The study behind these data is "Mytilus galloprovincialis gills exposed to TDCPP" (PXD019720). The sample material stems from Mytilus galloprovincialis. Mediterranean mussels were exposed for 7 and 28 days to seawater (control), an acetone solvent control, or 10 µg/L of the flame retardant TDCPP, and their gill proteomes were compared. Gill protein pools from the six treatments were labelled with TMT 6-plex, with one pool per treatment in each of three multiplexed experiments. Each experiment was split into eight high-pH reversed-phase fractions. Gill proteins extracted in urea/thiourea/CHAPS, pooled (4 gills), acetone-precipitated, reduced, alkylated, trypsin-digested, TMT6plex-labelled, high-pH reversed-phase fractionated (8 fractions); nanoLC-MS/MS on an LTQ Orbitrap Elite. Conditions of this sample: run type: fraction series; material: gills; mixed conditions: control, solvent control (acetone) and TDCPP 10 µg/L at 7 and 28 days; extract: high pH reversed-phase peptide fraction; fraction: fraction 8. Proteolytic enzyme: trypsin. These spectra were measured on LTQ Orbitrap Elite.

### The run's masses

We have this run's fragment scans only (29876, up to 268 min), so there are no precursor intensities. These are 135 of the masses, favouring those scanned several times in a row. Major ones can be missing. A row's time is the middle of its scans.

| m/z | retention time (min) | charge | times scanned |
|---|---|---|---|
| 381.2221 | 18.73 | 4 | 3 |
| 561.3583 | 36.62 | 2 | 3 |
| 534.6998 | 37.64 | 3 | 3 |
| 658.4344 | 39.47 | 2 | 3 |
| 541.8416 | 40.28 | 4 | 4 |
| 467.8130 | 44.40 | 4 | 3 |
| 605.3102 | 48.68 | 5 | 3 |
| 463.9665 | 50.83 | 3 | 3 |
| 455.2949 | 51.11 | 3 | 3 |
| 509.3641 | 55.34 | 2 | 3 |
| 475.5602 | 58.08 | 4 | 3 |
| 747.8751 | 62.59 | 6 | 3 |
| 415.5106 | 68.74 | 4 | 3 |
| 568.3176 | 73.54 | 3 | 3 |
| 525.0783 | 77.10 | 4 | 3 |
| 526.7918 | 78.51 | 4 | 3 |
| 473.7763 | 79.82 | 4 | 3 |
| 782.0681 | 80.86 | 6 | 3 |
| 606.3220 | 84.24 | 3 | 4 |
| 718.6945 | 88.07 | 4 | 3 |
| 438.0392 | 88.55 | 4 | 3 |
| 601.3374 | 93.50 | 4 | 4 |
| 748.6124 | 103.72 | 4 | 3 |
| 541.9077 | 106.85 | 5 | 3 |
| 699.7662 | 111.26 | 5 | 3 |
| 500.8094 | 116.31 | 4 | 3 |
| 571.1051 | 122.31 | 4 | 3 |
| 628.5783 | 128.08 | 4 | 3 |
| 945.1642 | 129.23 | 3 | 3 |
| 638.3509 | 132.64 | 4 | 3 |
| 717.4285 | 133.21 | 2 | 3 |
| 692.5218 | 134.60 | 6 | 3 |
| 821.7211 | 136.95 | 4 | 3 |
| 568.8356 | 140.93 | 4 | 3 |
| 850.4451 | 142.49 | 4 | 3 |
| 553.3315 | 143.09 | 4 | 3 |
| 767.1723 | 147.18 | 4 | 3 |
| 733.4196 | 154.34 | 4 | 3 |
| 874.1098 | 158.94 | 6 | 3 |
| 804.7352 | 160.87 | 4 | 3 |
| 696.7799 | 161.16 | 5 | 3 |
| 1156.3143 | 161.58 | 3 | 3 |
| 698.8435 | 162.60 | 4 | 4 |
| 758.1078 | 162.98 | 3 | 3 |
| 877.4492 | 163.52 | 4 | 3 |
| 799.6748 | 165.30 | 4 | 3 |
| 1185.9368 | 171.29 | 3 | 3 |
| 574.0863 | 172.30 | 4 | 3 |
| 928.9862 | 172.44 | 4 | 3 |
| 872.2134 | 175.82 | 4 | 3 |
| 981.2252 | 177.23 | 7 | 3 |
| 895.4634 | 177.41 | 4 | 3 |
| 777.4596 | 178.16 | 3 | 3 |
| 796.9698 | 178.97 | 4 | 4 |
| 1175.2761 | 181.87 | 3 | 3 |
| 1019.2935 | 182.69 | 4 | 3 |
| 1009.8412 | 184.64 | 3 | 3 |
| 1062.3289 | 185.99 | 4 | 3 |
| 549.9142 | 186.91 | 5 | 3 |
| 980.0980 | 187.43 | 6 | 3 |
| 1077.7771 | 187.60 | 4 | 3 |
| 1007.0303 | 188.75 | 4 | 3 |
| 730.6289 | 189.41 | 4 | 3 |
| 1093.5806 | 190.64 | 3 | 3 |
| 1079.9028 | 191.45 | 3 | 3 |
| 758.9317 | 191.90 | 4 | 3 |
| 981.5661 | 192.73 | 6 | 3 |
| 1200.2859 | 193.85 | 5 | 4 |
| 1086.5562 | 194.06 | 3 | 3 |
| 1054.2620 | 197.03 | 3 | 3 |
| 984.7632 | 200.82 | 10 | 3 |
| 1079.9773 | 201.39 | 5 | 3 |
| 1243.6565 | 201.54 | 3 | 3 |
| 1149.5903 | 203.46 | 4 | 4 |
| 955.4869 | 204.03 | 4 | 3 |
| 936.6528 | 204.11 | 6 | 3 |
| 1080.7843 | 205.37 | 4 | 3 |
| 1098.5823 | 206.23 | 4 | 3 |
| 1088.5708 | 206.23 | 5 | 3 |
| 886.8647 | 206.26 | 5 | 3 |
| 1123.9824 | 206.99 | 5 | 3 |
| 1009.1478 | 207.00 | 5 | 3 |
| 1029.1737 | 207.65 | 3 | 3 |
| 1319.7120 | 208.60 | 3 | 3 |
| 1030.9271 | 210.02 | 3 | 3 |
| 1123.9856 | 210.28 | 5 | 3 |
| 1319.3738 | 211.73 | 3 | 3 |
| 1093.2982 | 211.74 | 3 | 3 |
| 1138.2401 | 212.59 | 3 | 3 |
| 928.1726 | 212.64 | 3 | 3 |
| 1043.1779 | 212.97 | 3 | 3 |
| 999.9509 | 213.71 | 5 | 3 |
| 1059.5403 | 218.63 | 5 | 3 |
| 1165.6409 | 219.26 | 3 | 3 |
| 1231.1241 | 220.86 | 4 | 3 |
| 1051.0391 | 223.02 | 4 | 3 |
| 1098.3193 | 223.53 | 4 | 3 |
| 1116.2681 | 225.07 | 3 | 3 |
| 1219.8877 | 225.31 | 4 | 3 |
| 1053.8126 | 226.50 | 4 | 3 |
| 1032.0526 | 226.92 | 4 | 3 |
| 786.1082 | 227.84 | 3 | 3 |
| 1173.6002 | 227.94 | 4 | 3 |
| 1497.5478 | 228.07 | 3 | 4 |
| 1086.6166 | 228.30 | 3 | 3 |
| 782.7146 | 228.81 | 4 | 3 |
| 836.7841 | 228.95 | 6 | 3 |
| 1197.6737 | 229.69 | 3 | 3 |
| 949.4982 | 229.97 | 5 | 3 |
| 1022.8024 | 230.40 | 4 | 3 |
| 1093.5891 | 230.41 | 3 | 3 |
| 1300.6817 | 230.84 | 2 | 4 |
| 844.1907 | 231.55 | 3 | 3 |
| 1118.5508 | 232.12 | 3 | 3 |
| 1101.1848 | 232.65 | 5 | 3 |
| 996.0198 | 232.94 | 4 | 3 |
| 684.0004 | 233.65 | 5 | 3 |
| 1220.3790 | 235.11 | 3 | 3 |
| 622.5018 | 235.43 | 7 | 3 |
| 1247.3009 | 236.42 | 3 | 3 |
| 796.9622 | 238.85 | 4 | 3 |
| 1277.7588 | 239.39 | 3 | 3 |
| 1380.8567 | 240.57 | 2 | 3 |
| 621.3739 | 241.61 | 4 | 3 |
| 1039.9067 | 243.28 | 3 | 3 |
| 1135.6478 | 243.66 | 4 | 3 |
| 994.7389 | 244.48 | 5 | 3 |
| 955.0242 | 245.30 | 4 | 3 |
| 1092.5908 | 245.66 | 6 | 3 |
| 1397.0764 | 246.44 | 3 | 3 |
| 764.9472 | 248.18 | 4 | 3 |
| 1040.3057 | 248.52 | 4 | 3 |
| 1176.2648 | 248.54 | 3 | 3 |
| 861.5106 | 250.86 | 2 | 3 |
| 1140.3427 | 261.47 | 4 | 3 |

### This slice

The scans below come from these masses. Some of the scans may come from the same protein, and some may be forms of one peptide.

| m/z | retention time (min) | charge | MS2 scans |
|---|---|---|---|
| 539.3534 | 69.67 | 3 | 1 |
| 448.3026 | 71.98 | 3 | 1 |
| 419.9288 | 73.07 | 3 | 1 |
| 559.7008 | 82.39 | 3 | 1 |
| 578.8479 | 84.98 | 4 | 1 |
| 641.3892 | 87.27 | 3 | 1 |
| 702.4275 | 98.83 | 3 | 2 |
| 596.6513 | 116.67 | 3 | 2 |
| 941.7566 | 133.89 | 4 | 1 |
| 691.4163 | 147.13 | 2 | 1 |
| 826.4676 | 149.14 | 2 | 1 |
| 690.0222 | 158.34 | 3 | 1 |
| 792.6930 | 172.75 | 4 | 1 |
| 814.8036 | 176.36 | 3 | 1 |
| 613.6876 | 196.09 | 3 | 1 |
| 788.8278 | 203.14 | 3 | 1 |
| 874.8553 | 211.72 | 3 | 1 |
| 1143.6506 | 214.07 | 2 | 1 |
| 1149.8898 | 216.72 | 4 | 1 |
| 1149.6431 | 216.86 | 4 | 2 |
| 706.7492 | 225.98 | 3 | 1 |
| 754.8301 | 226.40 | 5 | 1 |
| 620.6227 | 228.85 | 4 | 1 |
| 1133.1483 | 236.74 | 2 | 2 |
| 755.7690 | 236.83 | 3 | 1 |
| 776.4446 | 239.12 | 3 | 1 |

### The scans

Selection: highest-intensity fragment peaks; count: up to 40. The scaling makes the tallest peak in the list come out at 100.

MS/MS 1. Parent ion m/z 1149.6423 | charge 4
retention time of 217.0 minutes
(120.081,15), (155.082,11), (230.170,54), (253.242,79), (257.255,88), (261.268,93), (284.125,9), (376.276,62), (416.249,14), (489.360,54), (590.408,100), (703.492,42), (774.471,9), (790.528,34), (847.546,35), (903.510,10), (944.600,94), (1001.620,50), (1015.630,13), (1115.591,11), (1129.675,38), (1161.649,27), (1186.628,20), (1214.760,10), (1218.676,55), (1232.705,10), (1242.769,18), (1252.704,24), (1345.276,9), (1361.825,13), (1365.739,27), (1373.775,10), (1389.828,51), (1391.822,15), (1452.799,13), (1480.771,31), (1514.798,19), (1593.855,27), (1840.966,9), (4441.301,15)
Best hit: [TMT6plex]-WIK[TMT6plex]ENLFPVGYK[TMT6plex]EPDAITNVLDFGC[Carbamidomethyl]GPGSLTIK[TMT6plex]
Chance of being right: 99%
From: Methyltransferase domain-containing protein (MGAL_10B077778, A0A8B6DHM6)
Peak annotations: {"y1": 376.276, "y2": 489.360, "y3": 590.408, "y4": 703.492, "y5": 790.528, "y6": 847.546, "y7": 944.600, "y8": 1001.620, "y9": 1161.649, "y10": 1218.676, "y11": 1365.739, "y12": 1480.771, "y13": 1593.855, "b1": 416.249, "b4": 1015.630, "b5": 1129.675, "b6": 1242.769, "b7": 1389.828, "b15++": 1252.704, "a6": 1214.760, "internal GP": 155.082, "internal PDA": 284.125, "internal PVGYK[TMT6plex]": 774.471, "internal PVGYK[TMT6plex]E": 903.510, "imm(F)": 120.081, "whole tag": 230.170}

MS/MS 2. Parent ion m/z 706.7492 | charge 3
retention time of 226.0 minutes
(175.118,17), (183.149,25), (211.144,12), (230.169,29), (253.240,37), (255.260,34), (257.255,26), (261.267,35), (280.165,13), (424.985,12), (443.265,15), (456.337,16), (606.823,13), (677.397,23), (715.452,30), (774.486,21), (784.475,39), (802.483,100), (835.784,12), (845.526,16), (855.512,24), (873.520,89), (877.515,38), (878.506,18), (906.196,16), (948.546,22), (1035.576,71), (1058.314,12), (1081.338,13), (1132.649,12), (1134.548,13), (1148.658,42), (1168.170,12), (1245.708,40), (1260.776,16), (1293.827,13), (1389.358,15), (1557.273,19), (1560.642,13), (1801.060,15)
Best hit: [TMT6plex]-LITTGSAPLSATVLEFLR
Chance of being right: 99%
From: Long-chain-fatty-acid--CoA ligase (MGAL_10B018154, A0A8B6BMF4)
Peak annotations: {"y1": 175.118, "y5": 677.397, "y7": 877.515, "y8": 948.546, "y9": 1035.576, "y10": 1148.658, "y11": 1245.708, "b2": 456.337, "b5": 715.452, "b6": 802.483, "b7": 873.520, "b6-H2O": 784.475, "b7-H2O": 855.512, "a6": 774.486, "a7": 845.526, "internal PL-CO": 183.149, "internal PL": 211.144, "whole tag": 230.169}

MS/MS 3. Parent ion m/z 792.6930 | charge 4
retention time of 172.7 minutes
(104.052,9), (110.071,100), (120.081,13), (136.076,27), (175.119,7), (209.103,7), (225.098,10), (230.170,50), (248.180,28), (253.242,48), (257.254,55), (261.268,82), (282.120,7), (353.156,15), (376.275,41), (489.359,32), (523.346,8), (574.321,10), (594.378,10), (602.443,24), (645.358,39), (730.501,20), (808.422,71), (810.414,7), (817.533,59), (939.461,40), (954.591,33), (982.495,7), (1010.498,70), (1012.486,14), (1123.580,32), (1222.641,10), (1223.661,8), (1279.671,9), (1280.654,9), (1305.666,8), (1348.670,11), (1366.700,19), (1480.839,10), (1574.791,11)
Best hit: [TMT6plex]-VNMAYMAIVGSHAIN[Deamidated]GVAAIHSQIIK[TMT6plex]
Chance of being right: 90%
From: Alpha-1,4 glucan phosphorylase (MGAL_10B047227, A0A8B6CW94)
Peak annotations: {"y1": 376.275, "y2": 489.359, "y3": 602.443, "y4": 730.501, "y5": 817.533, "y6": 954.591, "b3": 574.321, "b4": 645.358, "b5": 808.422, "b6": 939.461, "b7": 1010.498, "b8": 1123.580, "b9": 1222.641, "b10": 1279.671, "b11": 1366.700, "b13": 1574.791, "internal HA": 209.103, "internal SH": 225.098, "internal GSH": 282.120, "internal HSQ": 353.156, "imm(M)": 104.052, "imm(H)": 110.071, "imm(Y)": 136.076, "whole tag": 230.170}

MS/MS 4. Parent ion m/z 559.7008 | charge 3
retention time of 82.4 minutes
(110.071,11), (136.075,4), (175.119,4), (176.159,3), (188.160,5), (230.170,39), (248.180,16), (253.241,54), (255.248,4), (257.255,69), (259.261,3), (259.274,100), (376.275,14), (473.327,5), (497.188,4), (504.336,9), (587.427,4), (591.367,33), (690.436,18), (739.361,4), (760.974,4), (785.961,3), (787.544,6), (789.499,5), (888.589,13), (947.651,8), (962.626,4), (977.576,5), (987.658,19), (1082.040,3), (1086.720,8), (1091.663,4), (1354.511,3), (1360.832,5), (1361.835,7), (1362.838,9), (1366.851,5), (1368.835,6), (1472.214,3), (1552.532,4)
Best hit: [TMT6plex]-K[TMT6plex]LSTVVSQK[TMT6plex]
Chance of being right: 99%
From: Signal recognition particle 14 kDa protein (MGAL_10B002753, A0A8B6H5C9)
Peak annotations: {"y1": 376.275, "y2": 504.336, "y3": 591.367, "y4": 690.436, "y5": 789.499, "y7": 977.576, "b1": 587.427, "b3": 787.544, "b4": 888.589, "b5": 987.658, "b6": 1086.720, "whole tag": 230.170}

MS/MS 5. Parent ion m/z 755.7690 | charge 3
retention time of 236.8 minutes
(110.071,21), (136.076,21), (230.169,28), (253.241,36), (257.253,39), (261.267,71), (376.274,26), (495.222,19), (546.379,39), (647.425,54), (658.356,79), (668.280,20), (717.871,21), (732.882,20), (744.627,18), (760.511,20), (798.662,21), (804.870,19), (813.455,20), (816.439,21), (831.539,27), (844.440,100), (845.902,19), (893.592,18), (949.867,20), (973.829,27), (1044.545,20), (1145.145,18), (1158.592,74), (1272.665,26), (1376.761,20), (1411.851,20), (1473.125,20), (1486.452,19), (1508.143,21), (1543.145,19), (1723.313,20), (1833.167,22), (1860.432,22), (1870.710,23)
Best hit: [TMT6plex]-IGEEWVTNLYALTGLK[TMT6plex]
Chance of being right: 99%
From: Alpha-1,4 glucan phosphorylase (MGAL_10B047227, A0A8B6CW94)
Peak annotations: {"y1": 376.274, "y3": 546.379, "y4": 647.425, "y5": 760.511, "y6": 831.539, "b4": 658.356, "b5": 844.440, "b7": 1044.545, "b8": 1158.592, "a5": 816.439, "imm(Y)": 136.076, "whole tag": 230.169}

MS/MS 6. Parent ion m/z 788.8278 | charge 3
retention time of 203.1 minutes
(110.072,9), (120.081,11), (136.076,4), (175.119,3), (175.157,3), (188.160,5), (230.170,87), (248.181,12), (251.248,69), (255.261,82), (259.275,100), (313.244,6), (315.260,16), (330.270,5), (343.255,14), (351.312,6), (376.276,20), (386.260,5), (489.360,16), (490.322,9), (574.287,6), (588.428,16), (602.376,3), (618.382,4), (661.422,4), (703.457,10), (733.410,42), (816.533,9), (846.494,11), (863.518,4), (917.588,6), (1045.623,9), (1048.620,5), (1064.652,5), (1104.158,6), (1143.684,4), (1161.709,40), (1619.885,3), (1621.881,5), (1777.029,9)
Best hit: [TMT6plex]-LFQDIK[TMT6plex]PFTLDVLK[TMT6plex]
Chance of being right: 90%
From: Retinol-binding protein 4 (MGAL_10B023796, A0A8B6BQI5)
Peak annotations: {"y1": 376.276, "y2": 489.360, "y3": 588.428, "y4": 703.457, "y5": 816.533, "y6": 917.588, "y7": 1064.652, "y8": 1161.709, "b1": 343.255, "b2": 490.322, "b3": 618.382, "b4": 733.410, "b5": 846.494, "b6++": 602.376, "b11": 1777.029, "a1": 315.260, "internal PFTLD": 574.287, "imm(F)": 120.081, "whole tag": 230.170}

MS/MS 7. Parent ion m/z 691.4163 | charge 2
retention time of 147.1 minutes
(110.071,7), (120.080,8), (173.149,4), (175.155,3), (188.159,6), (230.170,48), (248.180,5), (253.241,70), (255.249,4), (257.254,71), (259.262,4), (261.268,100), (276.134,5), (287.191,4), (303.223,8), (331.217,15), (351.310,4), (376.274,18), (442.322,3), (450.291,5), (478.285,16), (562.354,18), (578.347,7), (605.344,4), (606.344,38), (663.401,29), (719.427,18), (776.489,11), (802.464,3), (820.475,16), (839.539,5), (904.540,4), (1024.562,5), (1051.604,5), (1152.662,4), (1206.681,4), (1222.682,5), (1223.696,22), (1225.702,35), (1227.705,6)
Best hit: [TMT6plex]-TFQITWK[TMT6plex]
Chance of being right: 99%
From: Glycosyl hydrolases family 38 C-terminal domain-containing protein (MGAL_10B077756, A0A8B6F998)
Peak annotations: {"y1": 376.274, "y2": 562.354, "y3": 663.401, "y4": 776.489, "y5": 904.540, "y6": 1051.604, "b1": 331.217, "b2": 478.285, "b3": 606.344, "b4": 719.427, "b5": 820.475, "b5-H2O": 802.464, "a1": 303.223, "a2": 450.291, "a3": 578.347, "imm(F)": 120.080, "whole tag": 230.170}

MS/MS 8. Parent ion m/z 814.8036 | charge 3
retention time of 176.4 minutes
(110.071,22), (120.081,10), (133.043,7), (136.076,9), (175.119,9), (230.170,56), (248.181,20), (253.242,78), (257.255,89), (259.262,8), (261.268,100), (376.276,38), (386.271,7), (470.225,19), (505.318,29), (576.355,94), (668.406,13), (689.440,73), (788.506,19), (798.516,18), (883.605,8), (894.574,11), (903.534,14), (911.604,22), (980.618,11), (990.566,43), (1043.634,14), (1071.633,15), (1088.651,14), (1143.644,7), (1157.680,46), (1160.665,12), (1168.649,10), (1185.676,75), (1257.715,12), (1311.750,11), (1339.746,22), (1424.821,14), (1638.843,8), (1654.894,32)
Best hit: [TMT6plex]-RWLLLC[Carbamidomethyl]NPGLSDVIAEK[TMT6plex]
Chance of being right: 99%
From: Alpha-1,4 glucan phosphorylase (MGAL_10B047227, A0A8B6CW94)
Peak annotations: {"y1": 376.276, "y2": 505.318, "y3": 576.355, "y4": 689.440, "y5": 788.506, "y6": 903.534, "y7": 990.566, "y9": 1160.665, "y10": 1257.715, "b1": 386.271, "b4": 798.516, "b5": 911.604, "b6": 1071.633, "b7": 1185.676, "b9": 1339.746, "b12": 1654.894, "y9-NH3": 1143.644, "b3-NH3": 668.406, "b5-NH3": 894.574, "b7-NH3": 1168.649, "a5": 883.605, "a6": 1043.634, "a7": 1157.680, "a9": 1311.750, "internal PGLSD": 470.225, "imm(C(cam))": 133.043, "whole tag": 230.170}

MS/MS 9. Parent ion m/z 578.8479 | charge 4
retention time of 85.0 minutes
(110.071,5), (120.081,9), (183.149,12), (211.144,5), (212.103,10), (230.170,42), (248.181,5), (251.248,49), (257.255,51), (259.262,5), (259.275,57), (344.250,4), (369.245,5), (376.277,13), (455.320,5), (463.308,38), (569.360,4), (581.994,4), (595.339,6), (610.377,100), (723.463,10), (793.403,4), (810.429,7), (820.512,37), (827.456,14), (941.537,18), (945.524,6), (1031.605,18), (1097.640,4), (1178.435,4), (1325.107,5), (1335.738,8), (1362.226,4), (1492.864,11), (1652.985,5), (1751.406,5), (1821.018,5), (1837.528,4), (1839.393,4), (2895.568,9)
Best hit: [TMT6plex]-RPETNPK[TMT6plex]PNPIFSK[TMT6plex]
Chance of being right: 99%
From: Uncharacterized protein (MGAL_10B050925, A0A8B6GEA2)
Peak annotations: {"y1": 376.277, "y2": 463.308, "y3": 610.377, "y4": 723.463, "y5": 820.512, "y7": 1031.605, "b5": 827.456, "b9": 1492.864, "b3-NH3": 595.339, "b5-NH3": 810.429, "internal PI-CO": 183.149, "internal PI": 211.144, "internal NP": 212.103, "internal PK[TMT6plex]": 455.320, "internal NPK[TMT6plex]": 569.360, "imm(F)": 120.081, "whole tag": 230.170}

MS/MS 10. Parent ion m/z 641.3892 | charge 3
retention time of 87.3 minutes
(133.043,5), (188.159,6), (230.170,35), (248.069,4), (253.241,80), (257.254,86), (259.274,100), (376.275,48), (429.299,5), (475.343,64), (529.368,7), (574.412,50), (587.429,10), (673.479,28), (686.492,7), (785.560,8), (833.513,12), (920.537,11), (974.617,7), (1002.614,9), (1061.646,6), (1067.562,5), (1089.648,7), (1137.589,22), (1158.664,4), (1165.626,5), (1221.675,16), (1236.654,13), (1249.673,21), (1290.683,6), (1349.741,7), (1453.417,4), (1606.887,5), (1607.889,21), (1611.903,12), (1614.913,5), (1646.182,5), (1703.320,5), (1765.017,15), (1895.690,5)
Best hit: [TMT6plex]-K[TMT6plex]VVGC[Carbamidomethyl]SC[Carbamidomethyl]VVVK[TMT6plex]
Chance of being right: 99%
From: 40S ribosomal protein S12 (MGAL_10B089886, A0A8B6D961)
Peak annotations: {"y1": 376.275, "y2": 475.343, "y3": 574.412, "y4": 673.479, "y5": 833.513, "y6": 920.537, "y8": 1137.589, "y9": 1236.654, "b1": 587.429, "b2": 686.492, "b3": 785.560, "b5": 1002.614, "b6": 1089.648, "b7": 1249.673, "a5": 974.617, "a6": 1061.646, "a7": 1221.675, "internal C[Carbamidomethyl]S": 248.069, "imm(C(cam))": 133.043, "whole tag": 230.170}

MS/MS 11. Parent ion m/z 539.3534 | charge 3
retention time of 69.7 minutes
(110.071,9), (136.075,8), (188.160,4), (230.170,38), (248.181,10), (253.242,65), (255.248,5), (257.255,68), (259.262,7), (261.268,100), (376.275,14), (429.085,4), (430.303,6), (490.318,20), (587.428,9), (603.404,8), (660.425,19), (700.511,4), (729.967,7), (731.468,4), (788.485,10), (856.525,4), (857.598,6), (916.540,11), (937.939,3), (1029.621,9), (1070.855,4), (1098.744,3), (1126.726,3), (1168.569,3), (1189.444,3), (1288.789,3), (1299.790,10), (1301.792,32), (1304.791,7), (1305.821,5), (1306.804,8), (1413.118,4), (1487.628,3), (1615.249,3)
Best hit: [TMT6plex]-K[TMT6plex]IQQGLGGK[TMT6plex]
Chance of being right: 99%
From: Long-chain-fatty-acid--CoA ligase (MGAL_10B018154, A0A8B6BMF4)
Peak annotations: {"y1": 376.275, "y3": 490.318, "y4": 603.404, "y5": 660.425, "y6": 788.485, "y7": 916.540, "y8": 1029.621, "b1": 587.428, "b2": 700.511, "b6": 1126.726, "a6": 1098.744, "whole tag": 230.170}

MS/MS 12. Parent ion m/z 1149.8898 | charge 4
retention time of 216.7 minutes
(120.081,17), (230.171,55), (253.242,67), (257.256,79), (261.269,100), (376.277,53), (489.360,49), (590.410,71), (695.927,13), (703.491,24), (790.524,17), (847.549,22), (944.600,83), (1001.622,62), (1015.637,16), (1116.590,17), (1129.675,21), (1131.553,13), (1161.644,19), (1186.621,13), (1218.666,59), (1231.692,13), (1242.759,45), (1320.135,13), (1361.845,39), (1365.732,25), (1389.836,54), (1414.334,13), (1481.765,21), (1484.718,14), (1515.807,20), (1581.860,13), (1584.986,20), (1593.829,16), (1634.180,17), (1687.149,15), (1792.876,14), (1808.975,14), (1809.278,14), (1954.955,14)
Best hit: [TMT6plex]-WIK[TMT6plex]ENLFPVGYK[TMT6plex]EPDAITNVLDFGC[Carbamidomethyl]GPGSLTIK[TMT6plex] with an M+1 precursor
Chance of being right: 90%
Alternatives: [TMT6plex]-WIK[TMT6plex]ENLFPVGYK[TMT6plex]EPDAITN[Deamidated]VLDFGC[Carbamidomethyl]GPGSLTIK[TMT6plex] 10%
From: Methyltransferase domain-containing protein (MGAL_10B077778, A0A8B6DHM6)
Peak annotations under the best match: {"y1": 376.277, "y2": 489.360, "y3": 590.410, "y4": 703.491, "y5": 790.524, "y6": 847.549, "y7": 944.600, "y8": 1001.622, "y9": 1161.644, "y10": 1218.666, "y11": 1365.732, "y13": 1593.829, "b4": 1015.637, "b5": 1129.675, "b6": 1242.759, "b7": 1389.836, "imm(F)": 120.081, "whole tag": 230.171}

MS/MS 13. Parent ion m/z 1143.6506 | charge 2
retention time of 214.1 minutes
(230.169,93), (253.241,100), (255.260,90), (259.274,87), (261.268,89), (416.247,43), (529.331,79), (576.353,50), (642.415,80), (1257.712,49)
Relative to scan 8, the neutral mass is about 156.10 Da lighter. Shared peaks include that scan's y3 and y10. Shifted by that mass: scan 8's b4 to 642.415 (b3 here).
Best hit: [TMT6plex]-WLLLC[Carbamidomethyl]NPGLSDVIAEK[TMT6plex]
Chance of being right: 90%
From: Alpha-1,4 glucan phosphorylase (MGAL_10B047227, A0A8B6CW94)
Peak annotations: {"y3": 576.353, "y10": 1257.712, "b1": 416.247, "b2": 529.331, "b3": 642.415, "whole tag": 230.169}

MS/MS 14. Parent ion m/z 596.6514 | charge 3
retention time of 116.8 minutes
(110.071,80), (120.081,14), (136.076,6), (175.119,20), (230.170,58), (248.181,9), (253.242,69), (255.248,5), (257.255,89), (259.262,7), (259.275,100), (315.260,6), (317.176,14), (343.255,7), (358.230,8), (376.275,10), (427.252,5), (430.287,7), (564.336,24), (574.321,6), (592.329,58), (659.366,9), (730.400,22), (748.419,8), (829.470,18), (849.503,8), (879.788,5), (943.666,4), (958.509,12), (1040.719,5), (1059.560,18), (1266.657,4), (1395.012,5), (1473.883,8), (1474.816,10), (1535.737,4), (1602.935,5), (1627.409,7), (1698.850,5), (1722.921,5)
Best hit: [TMT6plex]-QSFHTEVANWIAR
Chance of being right: 99%
From: MICOS complex subunit MIC60 (MGAL_10B032260, A0A8B6F587)
Peak annotations: {"y1": 175.119, "y5": 659.366, "y6": 730.400, "y7": 829.470, "y8": 958.509, "y9": 1059.560, "b1": 358.230, "b3": 592.329, "b2-H2O": 427.252, "b3-H2O": 574.321, "a3": 564.336, "imm(H)": 110.071, "imm(F)": 120.081, "whole tag": 230.170}

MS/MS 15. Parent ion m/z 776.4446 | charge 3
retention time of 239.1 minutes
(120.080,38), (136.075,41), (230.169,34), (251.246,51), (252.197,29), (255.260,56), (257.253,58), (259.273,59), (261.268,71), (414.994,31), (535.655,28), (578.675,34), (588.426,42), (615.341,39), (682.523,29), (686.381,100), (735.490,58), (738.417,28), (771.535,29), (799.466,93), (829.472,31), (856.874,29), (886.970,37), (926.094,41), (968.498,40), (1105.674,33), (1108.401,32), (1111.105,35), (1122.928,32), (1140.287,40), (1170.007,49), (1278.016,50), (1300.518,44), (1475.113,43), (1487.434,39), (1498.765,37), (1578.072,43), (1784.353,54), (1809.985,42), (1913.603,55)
Best hit: [TMT6plex]-AWQALPDFGITYFVIK[TMT6plex]
Chance of being right: 90%
From: Kindlin 2 (MGAL_10B024058, A0A8B6HSW4)
Peak annotations: {"y3": 588.426, "y4": 735.490, "b3": 615.341, "b4": 686.381, "b5": 799.466, "imm(F)": 120.080, "imm(Y)": 136.075, "whole tag": 230.169}

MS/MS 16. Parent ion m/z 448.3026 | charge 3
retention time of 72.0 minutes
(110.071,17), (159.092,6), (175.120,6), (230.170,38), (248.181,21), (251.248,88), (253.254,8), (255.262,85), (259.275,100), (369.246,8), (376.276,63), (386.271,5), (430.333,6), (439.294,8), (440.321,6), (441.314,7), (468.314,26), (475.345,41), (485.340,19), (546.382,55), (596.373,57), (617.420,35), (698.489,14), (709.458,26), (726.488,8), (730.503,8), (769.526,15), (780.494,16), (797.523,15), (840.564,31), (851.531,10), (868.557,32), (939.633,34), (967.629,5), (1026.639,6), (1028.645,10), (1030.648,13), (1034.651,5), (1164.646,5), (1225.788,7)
Best hit: [TMT6plex]-RVQLAAVK[TMT6plex]
Chance of being right: 99%
From: TEPP protein (MGAL_10B057165, A0A8B6EWV8)
Peak annotations: {"y1": 376.276, "y2": 475.345, "y3": 546.382, "y4": 617.420, "y5": 730.503, "b1": 386.271, "b2": 485.340, "b4": 726.488, "b5": 797.523, "b6": 868.557, "b7": 967.629, "b2-NH3": 468.314, "b3-NH3": 596.373, "b4-NH3": 709.458, "b5-NH3": 780.494, "b6-NH3": 851.531, "a4": 698.489, "a5": 769.526, "a6": 840.564, "a7": 939.633, "whole tag": 230.170}

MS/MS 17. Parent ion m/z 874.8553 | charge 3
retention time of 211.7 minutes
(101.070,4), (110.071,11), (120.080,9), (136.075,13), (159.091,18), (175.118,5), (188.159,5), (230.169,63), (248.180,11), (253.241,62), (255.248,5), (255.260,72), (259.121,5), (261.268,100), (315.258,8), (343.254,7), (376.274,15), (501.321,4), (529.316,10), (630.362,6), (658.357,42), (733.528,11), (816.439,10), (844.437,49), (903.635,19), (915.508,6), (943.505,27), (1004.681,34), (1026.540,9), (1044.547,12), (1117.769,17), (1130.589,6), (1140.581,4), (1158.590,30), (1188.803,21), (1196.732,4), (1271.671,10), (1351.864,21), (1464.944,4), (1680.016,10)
Against scan 5, this peptide measures about 357.26 Da heavier. Shared peaks include scan 5's b4, b5, b7, b8 and y1. Shifted by that mass: scan 5's y3 to 903.635 (y4 here), y4 to 1004.681 (y5 here), y5 to 1117.769 (y6 here), y6 to 1188.803 (y7 here).
Best hit: [TMT6plex]-IGEEWVTNLYALTGLK[TMT6plex]K[TMT6plex]
Chance of being right: 99%
From: Alpha-1,4 glucan phosphorylase (MGAL_10B047227, A0A8B6CW94)
Peak annotations: {"y1": 376.274, "y2": 733.528, "y4": 903.635, "y5": 1004.681, "y6": 1117.769, "y7": 1188.803, "y8": 1351.864, "y9": 1464.944, "b1": 343.254, "b3": 529.316, "b4": 658.357, "b5": 844.437, "b6": 943.505, "b7": 1044.547, "b8": 1158.590, "b9": 1271.671, "b7-H2O": 1026.540, "b8-H2O": 1140.581, "a1": 315.258, "a3": 501.321, "a4": 630.362, "a5": 816.439, "a6": 915.508, "imm(Y)": 136.075, "imm(W)": 159.091, "whole tag": 230.169}

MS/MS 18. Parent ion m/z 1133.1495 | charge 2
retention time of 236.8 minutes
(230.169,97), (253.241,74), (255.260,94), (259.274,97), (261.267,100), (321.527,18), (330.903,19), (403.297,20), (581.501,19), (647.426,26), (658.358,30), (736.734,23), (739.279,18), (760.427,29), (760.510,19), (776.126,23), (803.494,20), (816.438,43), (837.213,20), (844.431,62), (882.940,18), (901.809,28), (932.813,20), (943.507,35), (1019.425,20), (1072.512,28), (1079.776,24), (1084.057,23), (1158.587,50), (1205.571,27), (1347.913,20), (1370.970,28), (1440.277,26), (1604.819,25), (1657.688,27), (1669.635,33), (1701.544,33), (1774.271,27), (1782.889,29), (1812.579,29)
Same neutral mass as scan 5, at another charge and at about the same time. The peaks in common include scan 5's b4, b5, b8, y4 and y5.
Best hit: [TMT6plex]-IGEEWVTNLYALTGLK[TMT6plex]
Chance of being right: 90%
From: Alpha-1,4 glucan phosphorylase (MGAL_10B047227, A0A8B6CW94)
Peak annotations: {"y4": 647.426, "y5": 760.510, "b4": 658.358, "b5": 844.431, "b6": 943.507, "b8": 1158.587, "a5": 816.438, "whole tag": 230.169}

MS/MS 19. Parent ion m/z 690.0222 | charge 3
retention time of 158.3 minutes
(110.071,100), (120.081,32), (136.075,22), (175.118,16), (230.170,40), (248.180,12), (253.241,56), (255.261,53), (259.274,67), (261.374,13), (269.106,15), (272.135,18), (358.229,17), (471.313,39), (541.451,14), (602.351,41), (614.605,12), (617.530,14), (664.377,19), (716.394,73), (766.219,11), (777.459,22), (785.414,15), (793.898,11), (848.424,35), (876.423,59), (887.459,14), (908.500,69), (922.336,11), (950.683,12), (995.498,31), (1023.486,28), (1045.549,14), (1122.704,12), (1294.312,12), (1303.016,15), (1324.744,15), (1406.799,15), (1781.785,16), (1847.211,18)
Best hit: [TMT6plex]-QLMNC[Carbamidomethyl]FHMIVLYNR
Chance of being right: 99%
From: Alpha-1,4 glucan phosphorylase (MGAL_10B047227, A0A8B6CW94)
Peak annotations: {"y1": 175.118, "y5": 664.377, "y6": 777.459, "y7": 908.500, "y8": 1045.549, "b1": 358.229, "b2": 471.313, "b3": 602.351, "b4": 716.394, "b5": 876.423, "b6": 1023.486, "y2-NH3": 272.135, "a5": 848.424, "a6": 995.498, "internal HM": 269.106, "imm(H)": 110.071, "imm(F)": 120.081, "imm(Y)": 136.075, "whole tag": 230.170}

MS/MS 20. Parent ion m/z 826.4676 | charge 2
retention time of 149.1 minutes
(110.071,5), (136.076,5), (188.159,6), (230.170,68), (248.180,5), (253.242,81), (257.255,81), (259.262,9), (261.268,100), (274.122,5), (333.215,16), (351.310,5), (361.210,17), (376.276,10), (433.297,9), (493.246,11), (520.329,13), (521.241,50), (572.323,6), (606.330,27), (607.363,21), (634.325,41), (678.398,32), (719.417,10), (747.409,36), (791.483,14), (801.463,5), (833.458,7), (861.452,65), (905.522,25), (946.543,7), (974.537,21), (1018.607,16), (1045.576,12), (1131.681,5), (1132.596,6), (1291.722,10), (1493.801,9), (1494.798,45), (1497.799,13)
Best hit: [TMT6plex]-MC[Carbamidomethyl]LLNIASSGK[TMT6plex]
Chance of being right: 99%
From: Alpha-1,4 glucan phosphorylase (MGAL_10B047227, A0A8B6CW94)
Peak annotations: {"y1": 376.276, "y2": 433.297, "y3": 520.329, "y4": 607.363, "y5": 678.398, "y6": 791.483, "y7": 905.522, "y8": 1018.607, "y10": 1291.722, "b1": 361.210, "b2": 521.241, "b3": 634.325, "b4": 747.409, "b5": 861.452, "b6": 974.537, "b7": 1045.576, "b8": 1132.596, "a1": 333.215, "a2": 493.246, "a3": 606.330, "a4": 719.417, "a5": 833.458, "a6": 946.543, "internal C[Carbamidomethyl]L": 274.122, "whole tag": 230.170}

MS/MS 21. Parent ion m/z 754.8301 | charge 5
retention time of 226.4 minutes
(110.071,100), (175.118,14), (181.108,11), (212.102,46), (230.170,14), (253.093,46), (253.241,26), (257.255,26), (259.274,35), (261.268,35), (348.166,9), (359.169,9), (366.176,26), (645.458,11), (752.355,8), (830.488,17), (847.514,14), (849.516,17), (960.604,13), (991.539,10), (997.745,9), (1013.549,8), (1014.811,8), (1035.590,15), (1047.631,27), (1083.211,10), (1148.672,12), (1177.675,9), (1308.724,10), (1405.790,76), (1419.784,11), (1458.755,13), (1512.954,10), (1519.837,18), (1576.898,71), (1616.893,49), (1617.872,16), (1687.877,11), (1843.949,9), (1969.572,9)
Best hit: [TMT6plex]-K[TMT6plex]FDWITLVDVLHDLPNPNFSISDIK[TMT6plex]R
Chance of being right: 99%
From: a variant or close relative of Methyltransferase domain-containing protein (MGAL_10B077778, A0A8B6DHM6)
Peak annotations: {"y1": 175.118, "y3": 645.458, "y5": 847.514, "y6": 960.604, "y7": 1047.631, "y9": 1308.724, "y10": 1405.790, "y11": 1519.837, "y12": 1616.893, "y15++": 991.539, "b3": 849.516, "b4": 1035.590, "b5": 1148.672, "b9": 1576.898, "y5-NH3": 830.488, "y8-NH3": 1177.675, "internal PN": 212.102, "internal HD": 253.093, "internal PNF": 359.169, "internal LHD": 366.176, "imm(H)": 110.071, "whole tag": 230.170}

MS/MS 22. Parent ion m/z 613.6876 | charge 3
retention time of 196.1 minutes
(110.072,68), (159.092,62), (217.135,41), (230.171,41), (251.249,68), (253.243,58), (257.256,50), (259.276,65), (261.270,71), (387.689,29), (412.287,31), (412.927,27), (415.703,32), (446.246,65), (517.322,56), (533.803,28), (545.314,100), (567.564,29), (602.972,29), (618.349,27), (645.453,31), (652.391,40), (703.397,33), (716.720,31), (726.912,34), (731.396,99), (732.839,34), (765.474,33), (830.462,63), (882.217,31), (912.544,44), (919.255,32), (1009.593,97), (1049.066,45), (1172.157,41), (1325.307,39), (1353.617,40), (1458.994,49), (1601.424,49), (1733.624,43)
Best hit: [TMT6plex]-ESVWVPFLHLLNR
Chance of being right: 99%
From: V-type H+-transporting ATPase subunit H (MGAL_10B022895, A0A8B6BNK0)
Peak annotations: {"y5": 652.391, "y6": 765.474, "y7": 912.544, "y8": 1009.593, "b2": 446.246, "b3": 545.314, "b4": 731.396, "b5": 830.462, "a3": 517.322, "a4": 703.397, "imm(H)": 110.072, "imm(W)": 159.092, "whole tag": 230.171}

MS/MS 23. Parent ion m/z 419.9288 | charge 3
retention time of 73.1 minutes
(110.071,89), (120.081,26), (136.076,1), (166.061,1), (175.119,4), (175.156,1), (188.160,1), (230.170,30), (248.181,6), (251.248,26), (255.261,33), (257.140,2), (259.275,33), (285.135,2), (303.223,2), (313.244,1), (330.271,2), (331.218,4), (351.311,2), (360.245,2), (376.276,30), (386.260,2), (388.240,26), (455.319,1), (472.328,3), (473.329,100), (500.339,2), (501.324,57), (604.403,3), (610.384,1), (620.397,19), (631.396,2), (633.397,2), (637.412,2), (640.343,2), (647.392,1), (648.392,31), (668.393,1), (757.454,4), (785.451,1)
Best hit: [TMT6plex]-TGIFHPK[TMT6plex]
Chance of being right: 98%
From: TEPP protein (MGAL_10B057165, A0A8B6EWV8)
Peak annotations: {"y1": 376.276, "y2": 473.329, "y3": 610.384, "y4": 757.454, "b1": 331.218, "b2": 388.240, "b3": 501.324, "b4": 648.392, "b5": 785.451, "y2-H2O": 455.319, "a1": 303.223, "a2": 360.245, "a4": 620.397, "internal FH-CO": 257.140, "internal FH": 285.135, "imm(H)": 110.071, "imm(F)": 120.081, "whole tag": 230.170}

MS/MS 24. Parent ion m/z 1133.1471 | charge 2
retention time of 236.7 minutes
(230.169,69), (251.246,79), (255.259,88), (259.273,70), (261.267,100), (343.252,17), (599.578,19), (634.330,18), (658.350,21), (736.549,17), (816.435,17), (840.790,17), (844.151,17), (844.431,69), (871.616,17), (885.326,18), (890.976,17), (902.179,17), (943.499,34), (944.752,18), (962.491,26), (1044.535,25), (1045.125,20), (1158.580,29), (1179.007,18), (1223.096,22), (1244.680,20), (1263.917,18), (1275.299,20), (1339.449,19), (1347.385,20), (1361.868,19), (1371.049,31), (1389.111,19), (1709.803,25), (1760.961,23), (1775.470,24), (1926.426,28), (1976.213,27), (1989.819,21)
Same precursor as scan 18 and at about the same time. Shared peaks include scan 18's b4, b5, b6 and b8.
Best hit: [TMT6plex]-IGEEWVTNLYALTGLK[TMT6plex]
Chance of being right: 90%
From: Alpha-1,4 glucan phosphorylase (MGAL_10B047227, A0A8B6CW94)
Peak annotations: {"b1": 343.252, "b4": 658.350, "b5": 844.431, "b6": 943.499, "b7": 1044.535, "b8": 1158.580, "a5": 816.435, "whole tag": 230.169}

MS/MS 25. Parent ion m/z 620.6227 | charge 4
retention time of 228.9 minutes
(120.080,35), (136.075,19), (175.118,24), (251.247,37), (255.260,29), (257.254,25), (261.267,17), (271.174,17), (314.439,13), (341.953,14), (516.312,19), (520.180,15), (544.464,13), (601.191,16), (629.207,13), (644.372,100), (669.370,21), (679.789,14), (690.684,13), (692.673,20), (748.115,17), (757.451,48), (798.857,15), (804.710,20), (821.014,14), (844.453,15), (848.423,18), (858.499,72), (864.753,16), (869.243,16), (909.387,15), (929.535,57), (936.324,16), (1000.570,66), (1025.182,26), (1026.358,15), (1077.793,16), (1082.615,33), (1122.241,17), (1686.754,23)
Best hit: [TMT6plex]-LK[TMT6plex]QEYFLVAATLQDIIR
Chance of being right: 90%
From: Alpha-1,4 glucan phosphorylase (MGAL_10B047227, A0A8B6CW94)
Peak annotations: {"y1": 175.118, "y4": 516.312, "y5": 644.372, "y6": 757.451, "y7": 858.499, "y8": 929.535, "y9": 1000.570, "y2-NH3": 271.174, "y10-NH3": 1082.615, "imm(F)": 120.080, "imm(Y)": 136.075}

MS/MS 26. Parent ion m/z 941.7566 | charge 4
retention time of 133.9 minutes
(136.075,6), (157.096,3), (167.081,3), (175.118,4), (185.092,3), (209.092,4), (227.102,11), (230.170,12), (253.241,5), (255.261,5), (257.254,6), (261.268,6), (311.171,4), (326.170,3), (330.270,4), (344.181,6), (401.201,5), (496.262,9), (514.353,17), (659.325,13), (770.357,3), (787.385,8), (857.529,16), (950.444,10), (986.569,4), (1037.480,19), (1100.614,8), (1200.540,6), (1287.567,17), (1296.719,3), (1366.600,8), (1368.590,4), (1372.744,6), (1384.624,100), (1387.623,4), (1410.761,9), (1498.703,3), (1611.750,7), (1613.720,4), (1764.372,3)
Best hit: [Acetyl]-TTVGVK[TMT6plex]PTTTDK[TMT6plex]INPVNIPSYSYQYPSHR
Chance of being right: 99%
From: TEPP protein (MGAL_10B057165, A0A8B6EWV8)
Peak annotations: {"y1": 175.118, "y4": 496.262, "y5": 659.325, "y6": 787.385, "y7": 950.444, "y8": 1037.480, "y9": 1200.540, "y10": 1287.567, "y11": 1384.624, "y13": 1611.750, "b3": 344.181, "b4": 401.201, "b6": 857.529, "b11": 1372.744, "y6-NH3": 770.357, "y11-H2O": 1366.600, "b2-H2O": 227.102, "b3-H2O": 326.170, "internal VG": 157.096, "internal PS-H2O": 167.081, "internal PS": 185.092, "internal NPV": 311.171, "internal GVK[TMT6plex]": 514.353, "imm(Y)": 136.075, "whole tag": 230.170}

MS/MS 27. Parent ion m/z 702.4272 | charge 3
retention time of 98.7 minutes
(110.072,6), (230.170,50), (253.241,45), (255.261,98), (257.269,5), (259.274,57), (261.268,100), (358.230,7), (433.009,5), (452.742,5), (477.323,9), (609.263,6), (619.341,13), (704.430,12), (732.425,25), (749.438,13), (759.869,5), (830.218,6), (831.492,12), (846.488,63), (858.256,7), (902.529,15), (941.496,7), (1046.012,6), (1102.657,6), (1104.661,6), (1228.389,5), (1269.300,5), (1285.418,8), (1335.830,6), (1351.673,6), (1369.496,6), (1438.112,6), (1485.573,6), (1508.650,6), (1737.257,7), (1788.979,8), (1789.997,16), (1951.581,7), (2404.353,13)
Best hit: [TMT6plex]-QGGFLVAK[TMT6plex]PGQSTK[TMT6plex]
Chance of being right: 99%
From: protein-lysine 6-oxidase (MGAL_10B037768, A0A8B6BYT0)
Peak annotations: {"y2": 477.323, "y5": 749.438, "y6": 846.488, "b1": 358.230, "b4": 619.341, "b5": 732.425, "b6": 831.492, "b7": 902.529, "a5": 704.430, "whole tag": 230.170}

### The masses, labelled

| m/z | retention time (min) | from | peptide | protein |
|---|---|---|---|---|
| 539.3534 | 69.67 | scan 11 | [TMT6plex]-K[TMT6plex]IQQGLGGK[TMT6plex] | Long-chain-fatty-acid--CoA ligase (A0A8B6BMF4) |
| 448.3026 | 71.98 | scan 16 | [TMT6plex]-RVQLAAVK[TMT6plex] | TEPP protein (A0A8B6EWV8) |
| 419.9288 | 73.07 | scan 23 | [TMT6plex]-TGIFHPK[TMT6plex] | TEPP protein (A0A8B6EWV8) |
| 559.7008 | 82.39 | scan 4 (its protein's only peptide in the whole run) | [TMT6plex]-K[TMT6plex]LSTVVSQK[TMT6plex] | Signal recognition particle 14 kDa protein (A0A8B6H5C9) (rests on one peptide) |
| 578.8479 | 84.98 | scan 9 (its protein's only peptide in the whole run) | [TMT6plex]-RPETNPK[TMT6plex]PNPIFSK[TMT6plex] | Uncharacterized protein (A0A8B6GEA2) (rests on one peptide) |
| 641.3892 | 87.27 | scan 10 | [TMT6plex]-K[TMT6plex]VVGC[Carbamidomethyl]SC[Carbamidomethyl]VVVK[TMT6plex] | 40S ribosomal protein S12 (A0A8B6D961) |
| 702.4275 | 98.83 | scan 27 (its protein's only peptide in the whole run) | [TMT6plex]-QGGFLVAK[TMT6plex]PGQSTK[TMT6plex] | protein-lysine 6-oxidase (A0A8B6BYT0) (rests on one peptide) |
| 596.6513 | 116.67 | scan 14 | [TMT6plex]-QSFHTEVANWIAR | MICOS complex subunit MIC60 (A0A8B6F587) |
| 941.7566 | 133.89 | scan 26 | [Acetyl]-TTVGVK[TMT6plex]PTTTDK[TMT6plex]INPVNIPSYSYQYPSHR | TEPP protein (A0A8B6EWV8) |
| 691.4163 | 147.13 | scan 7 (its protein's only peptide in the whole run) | [TMT6plex]-TFQITWK[TMT6plex] | Glycosyl hydrolases family 38 C-terminal domain-containing protein (A0A8B6F998) (rests on one peptide) |
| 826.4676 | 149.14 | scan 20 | [TMT6plex]-MC[Carbamidomethyl]LLNIASSGK[TMT6plex] | Alpha-1,4 glucan phosphorylase (A0A8B6CW94) |
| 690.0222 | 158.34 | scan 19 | [TMT6plex]-QLMNC[Carbamidomethyl]FHMIVLYNR | Alpha-1,4 glucan phosphorylase (A0A8B6CW94) |
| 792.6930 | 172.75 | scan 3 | [TMT6plex]-VNMAYMAIVGSHAIN[Deamidated]GVAAIHSQIIK[TMT6plex] | Alpha-1,4 glucan phosphorylase (A0A8B6CW94) |
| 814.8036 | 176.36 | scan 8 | [TMT6plex]-RWLLLC[Carbamidomethyl]NPGLSDVIAEK[TMT6plex] | Alpha-1,4 glucan phosphorylase (A0A8B6CW94) |
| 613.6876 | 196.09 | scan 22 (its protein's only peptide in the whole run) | [TMT6plex]-ESVWVPFLHLLNR | V-type H+-transporting ATPase subunit H (A0A8B6BNK0) (rests on one peptide) |
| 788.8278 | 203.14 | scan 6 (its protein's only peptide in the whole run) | [TMT6plex]-LFQDIK[TMT6plex]PFTLDVLK[TMT6plex] | Retinol-binding protein 4 (A0A8B6BQI5) (rests on one peptide) |
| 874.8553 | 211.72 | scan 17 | [TMT6plex]-IGEEWVTNLYALTGLK[TMT6plex]K[TMT6plex] | Alpha-1,4 glucan phosphorylase (A0A8B6CW94) |
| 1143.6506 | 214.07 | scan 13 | [TMT6plex]-WLLLC[Carbamidomethyl]NPGLSDVIAEK[TMT6plex] | Alpha-1,4 glucan phosphorylase (A0A8B6CW94) |
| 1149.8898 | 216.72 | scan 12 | [TMT6plex]-WIK[TMT6plex]ENLFPVGYK[TMT6plex]EPDAITNVLDFGC[Carbamidomethyl]GPGSLTIK[TMT6plex] with an M+1 precursor | Methyltransferase domain-containing protein (A0A8B6DHM6) |
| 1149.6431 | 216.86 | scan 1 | [TMT6plex]-WIK[TMT6plex]ENLFPVGYK[TMT6plex]EPDAITNVLDFGC[Carbamidomethyl]GPGSLTIK[TMT6plex] | Methyltransferase domain-containing protein (A0A8B6DHM6) |
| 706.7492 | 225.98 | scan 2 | [TMT6plex]-LITTGSAPLSATVLEFLR | Long-chain-fatty-acid--CoA ligase (A0A8B6BMF4) |
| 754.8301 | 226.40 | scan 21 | [TMT6plex]-K[TMT6plex]FDWITLVDVLHDLPNPNFSISDIK[TMT6plex]R | a variant or close relative of Methyltransferase domain-containing protein (A0A8B6DHM6) |
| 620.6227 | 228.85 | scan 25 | [TMT6plex]-LK[TMT6plex]QEYFLVAATLQDIIR | Alpha-1,4 glucan phosphorylase (A0A8B6CW94) |
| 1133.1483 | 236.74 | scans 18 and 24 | [TMT6plex]-IGEEWVTNLYALTGLK[TMT6plex] | Alpha-1,4 glucan phosphorylase (A0A8B6CW94) |
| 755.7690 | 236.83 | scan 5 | [TMT6plex]-IGEEWVTNLYALTGLK[TMT6plex] | Alpha-1,4 glucan phosphorylase (A0A8B6CW94) |
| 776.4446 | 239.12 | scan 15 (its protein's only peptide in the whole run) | [TMT6plex]-AWQALPDFGITYFVIK[TMT6plex] | Kindlin 2 (A0A8B6HSW4) (rests on one peptide) |

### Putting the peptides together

- Scans 1, 12 and 21: 2 peptides of Methyltransferase domain-containing protein (MGAL_10B077778, A0A8B6DHM6) or of its close relatives.
- Scans 2 and 11: 2 peptides of Long-chain-fatty-acid--CoA ligase (MGAL_10B018154, A0A8B6BMF4). These scans cover residues 404-412 and 415-432 of its 625 residues.
- Scans 3, 5, 8, 13, 17, 18, 19, 20, 24 and 25: 8 peptides of Alpha-1,4 glucan phosphorylase (MGAL_10B047227, A0A8B6CW94). These scans cover residues 295-311, 441-466, 492-525, 578-591 and 802-812 of its 855 residues.
- Scans 16, 23 and 26: 3 peptides of TEPP protein (MGAL_10B057165, A0A8B6EWV8). These scans cover residues 2-45 of its 206 residues.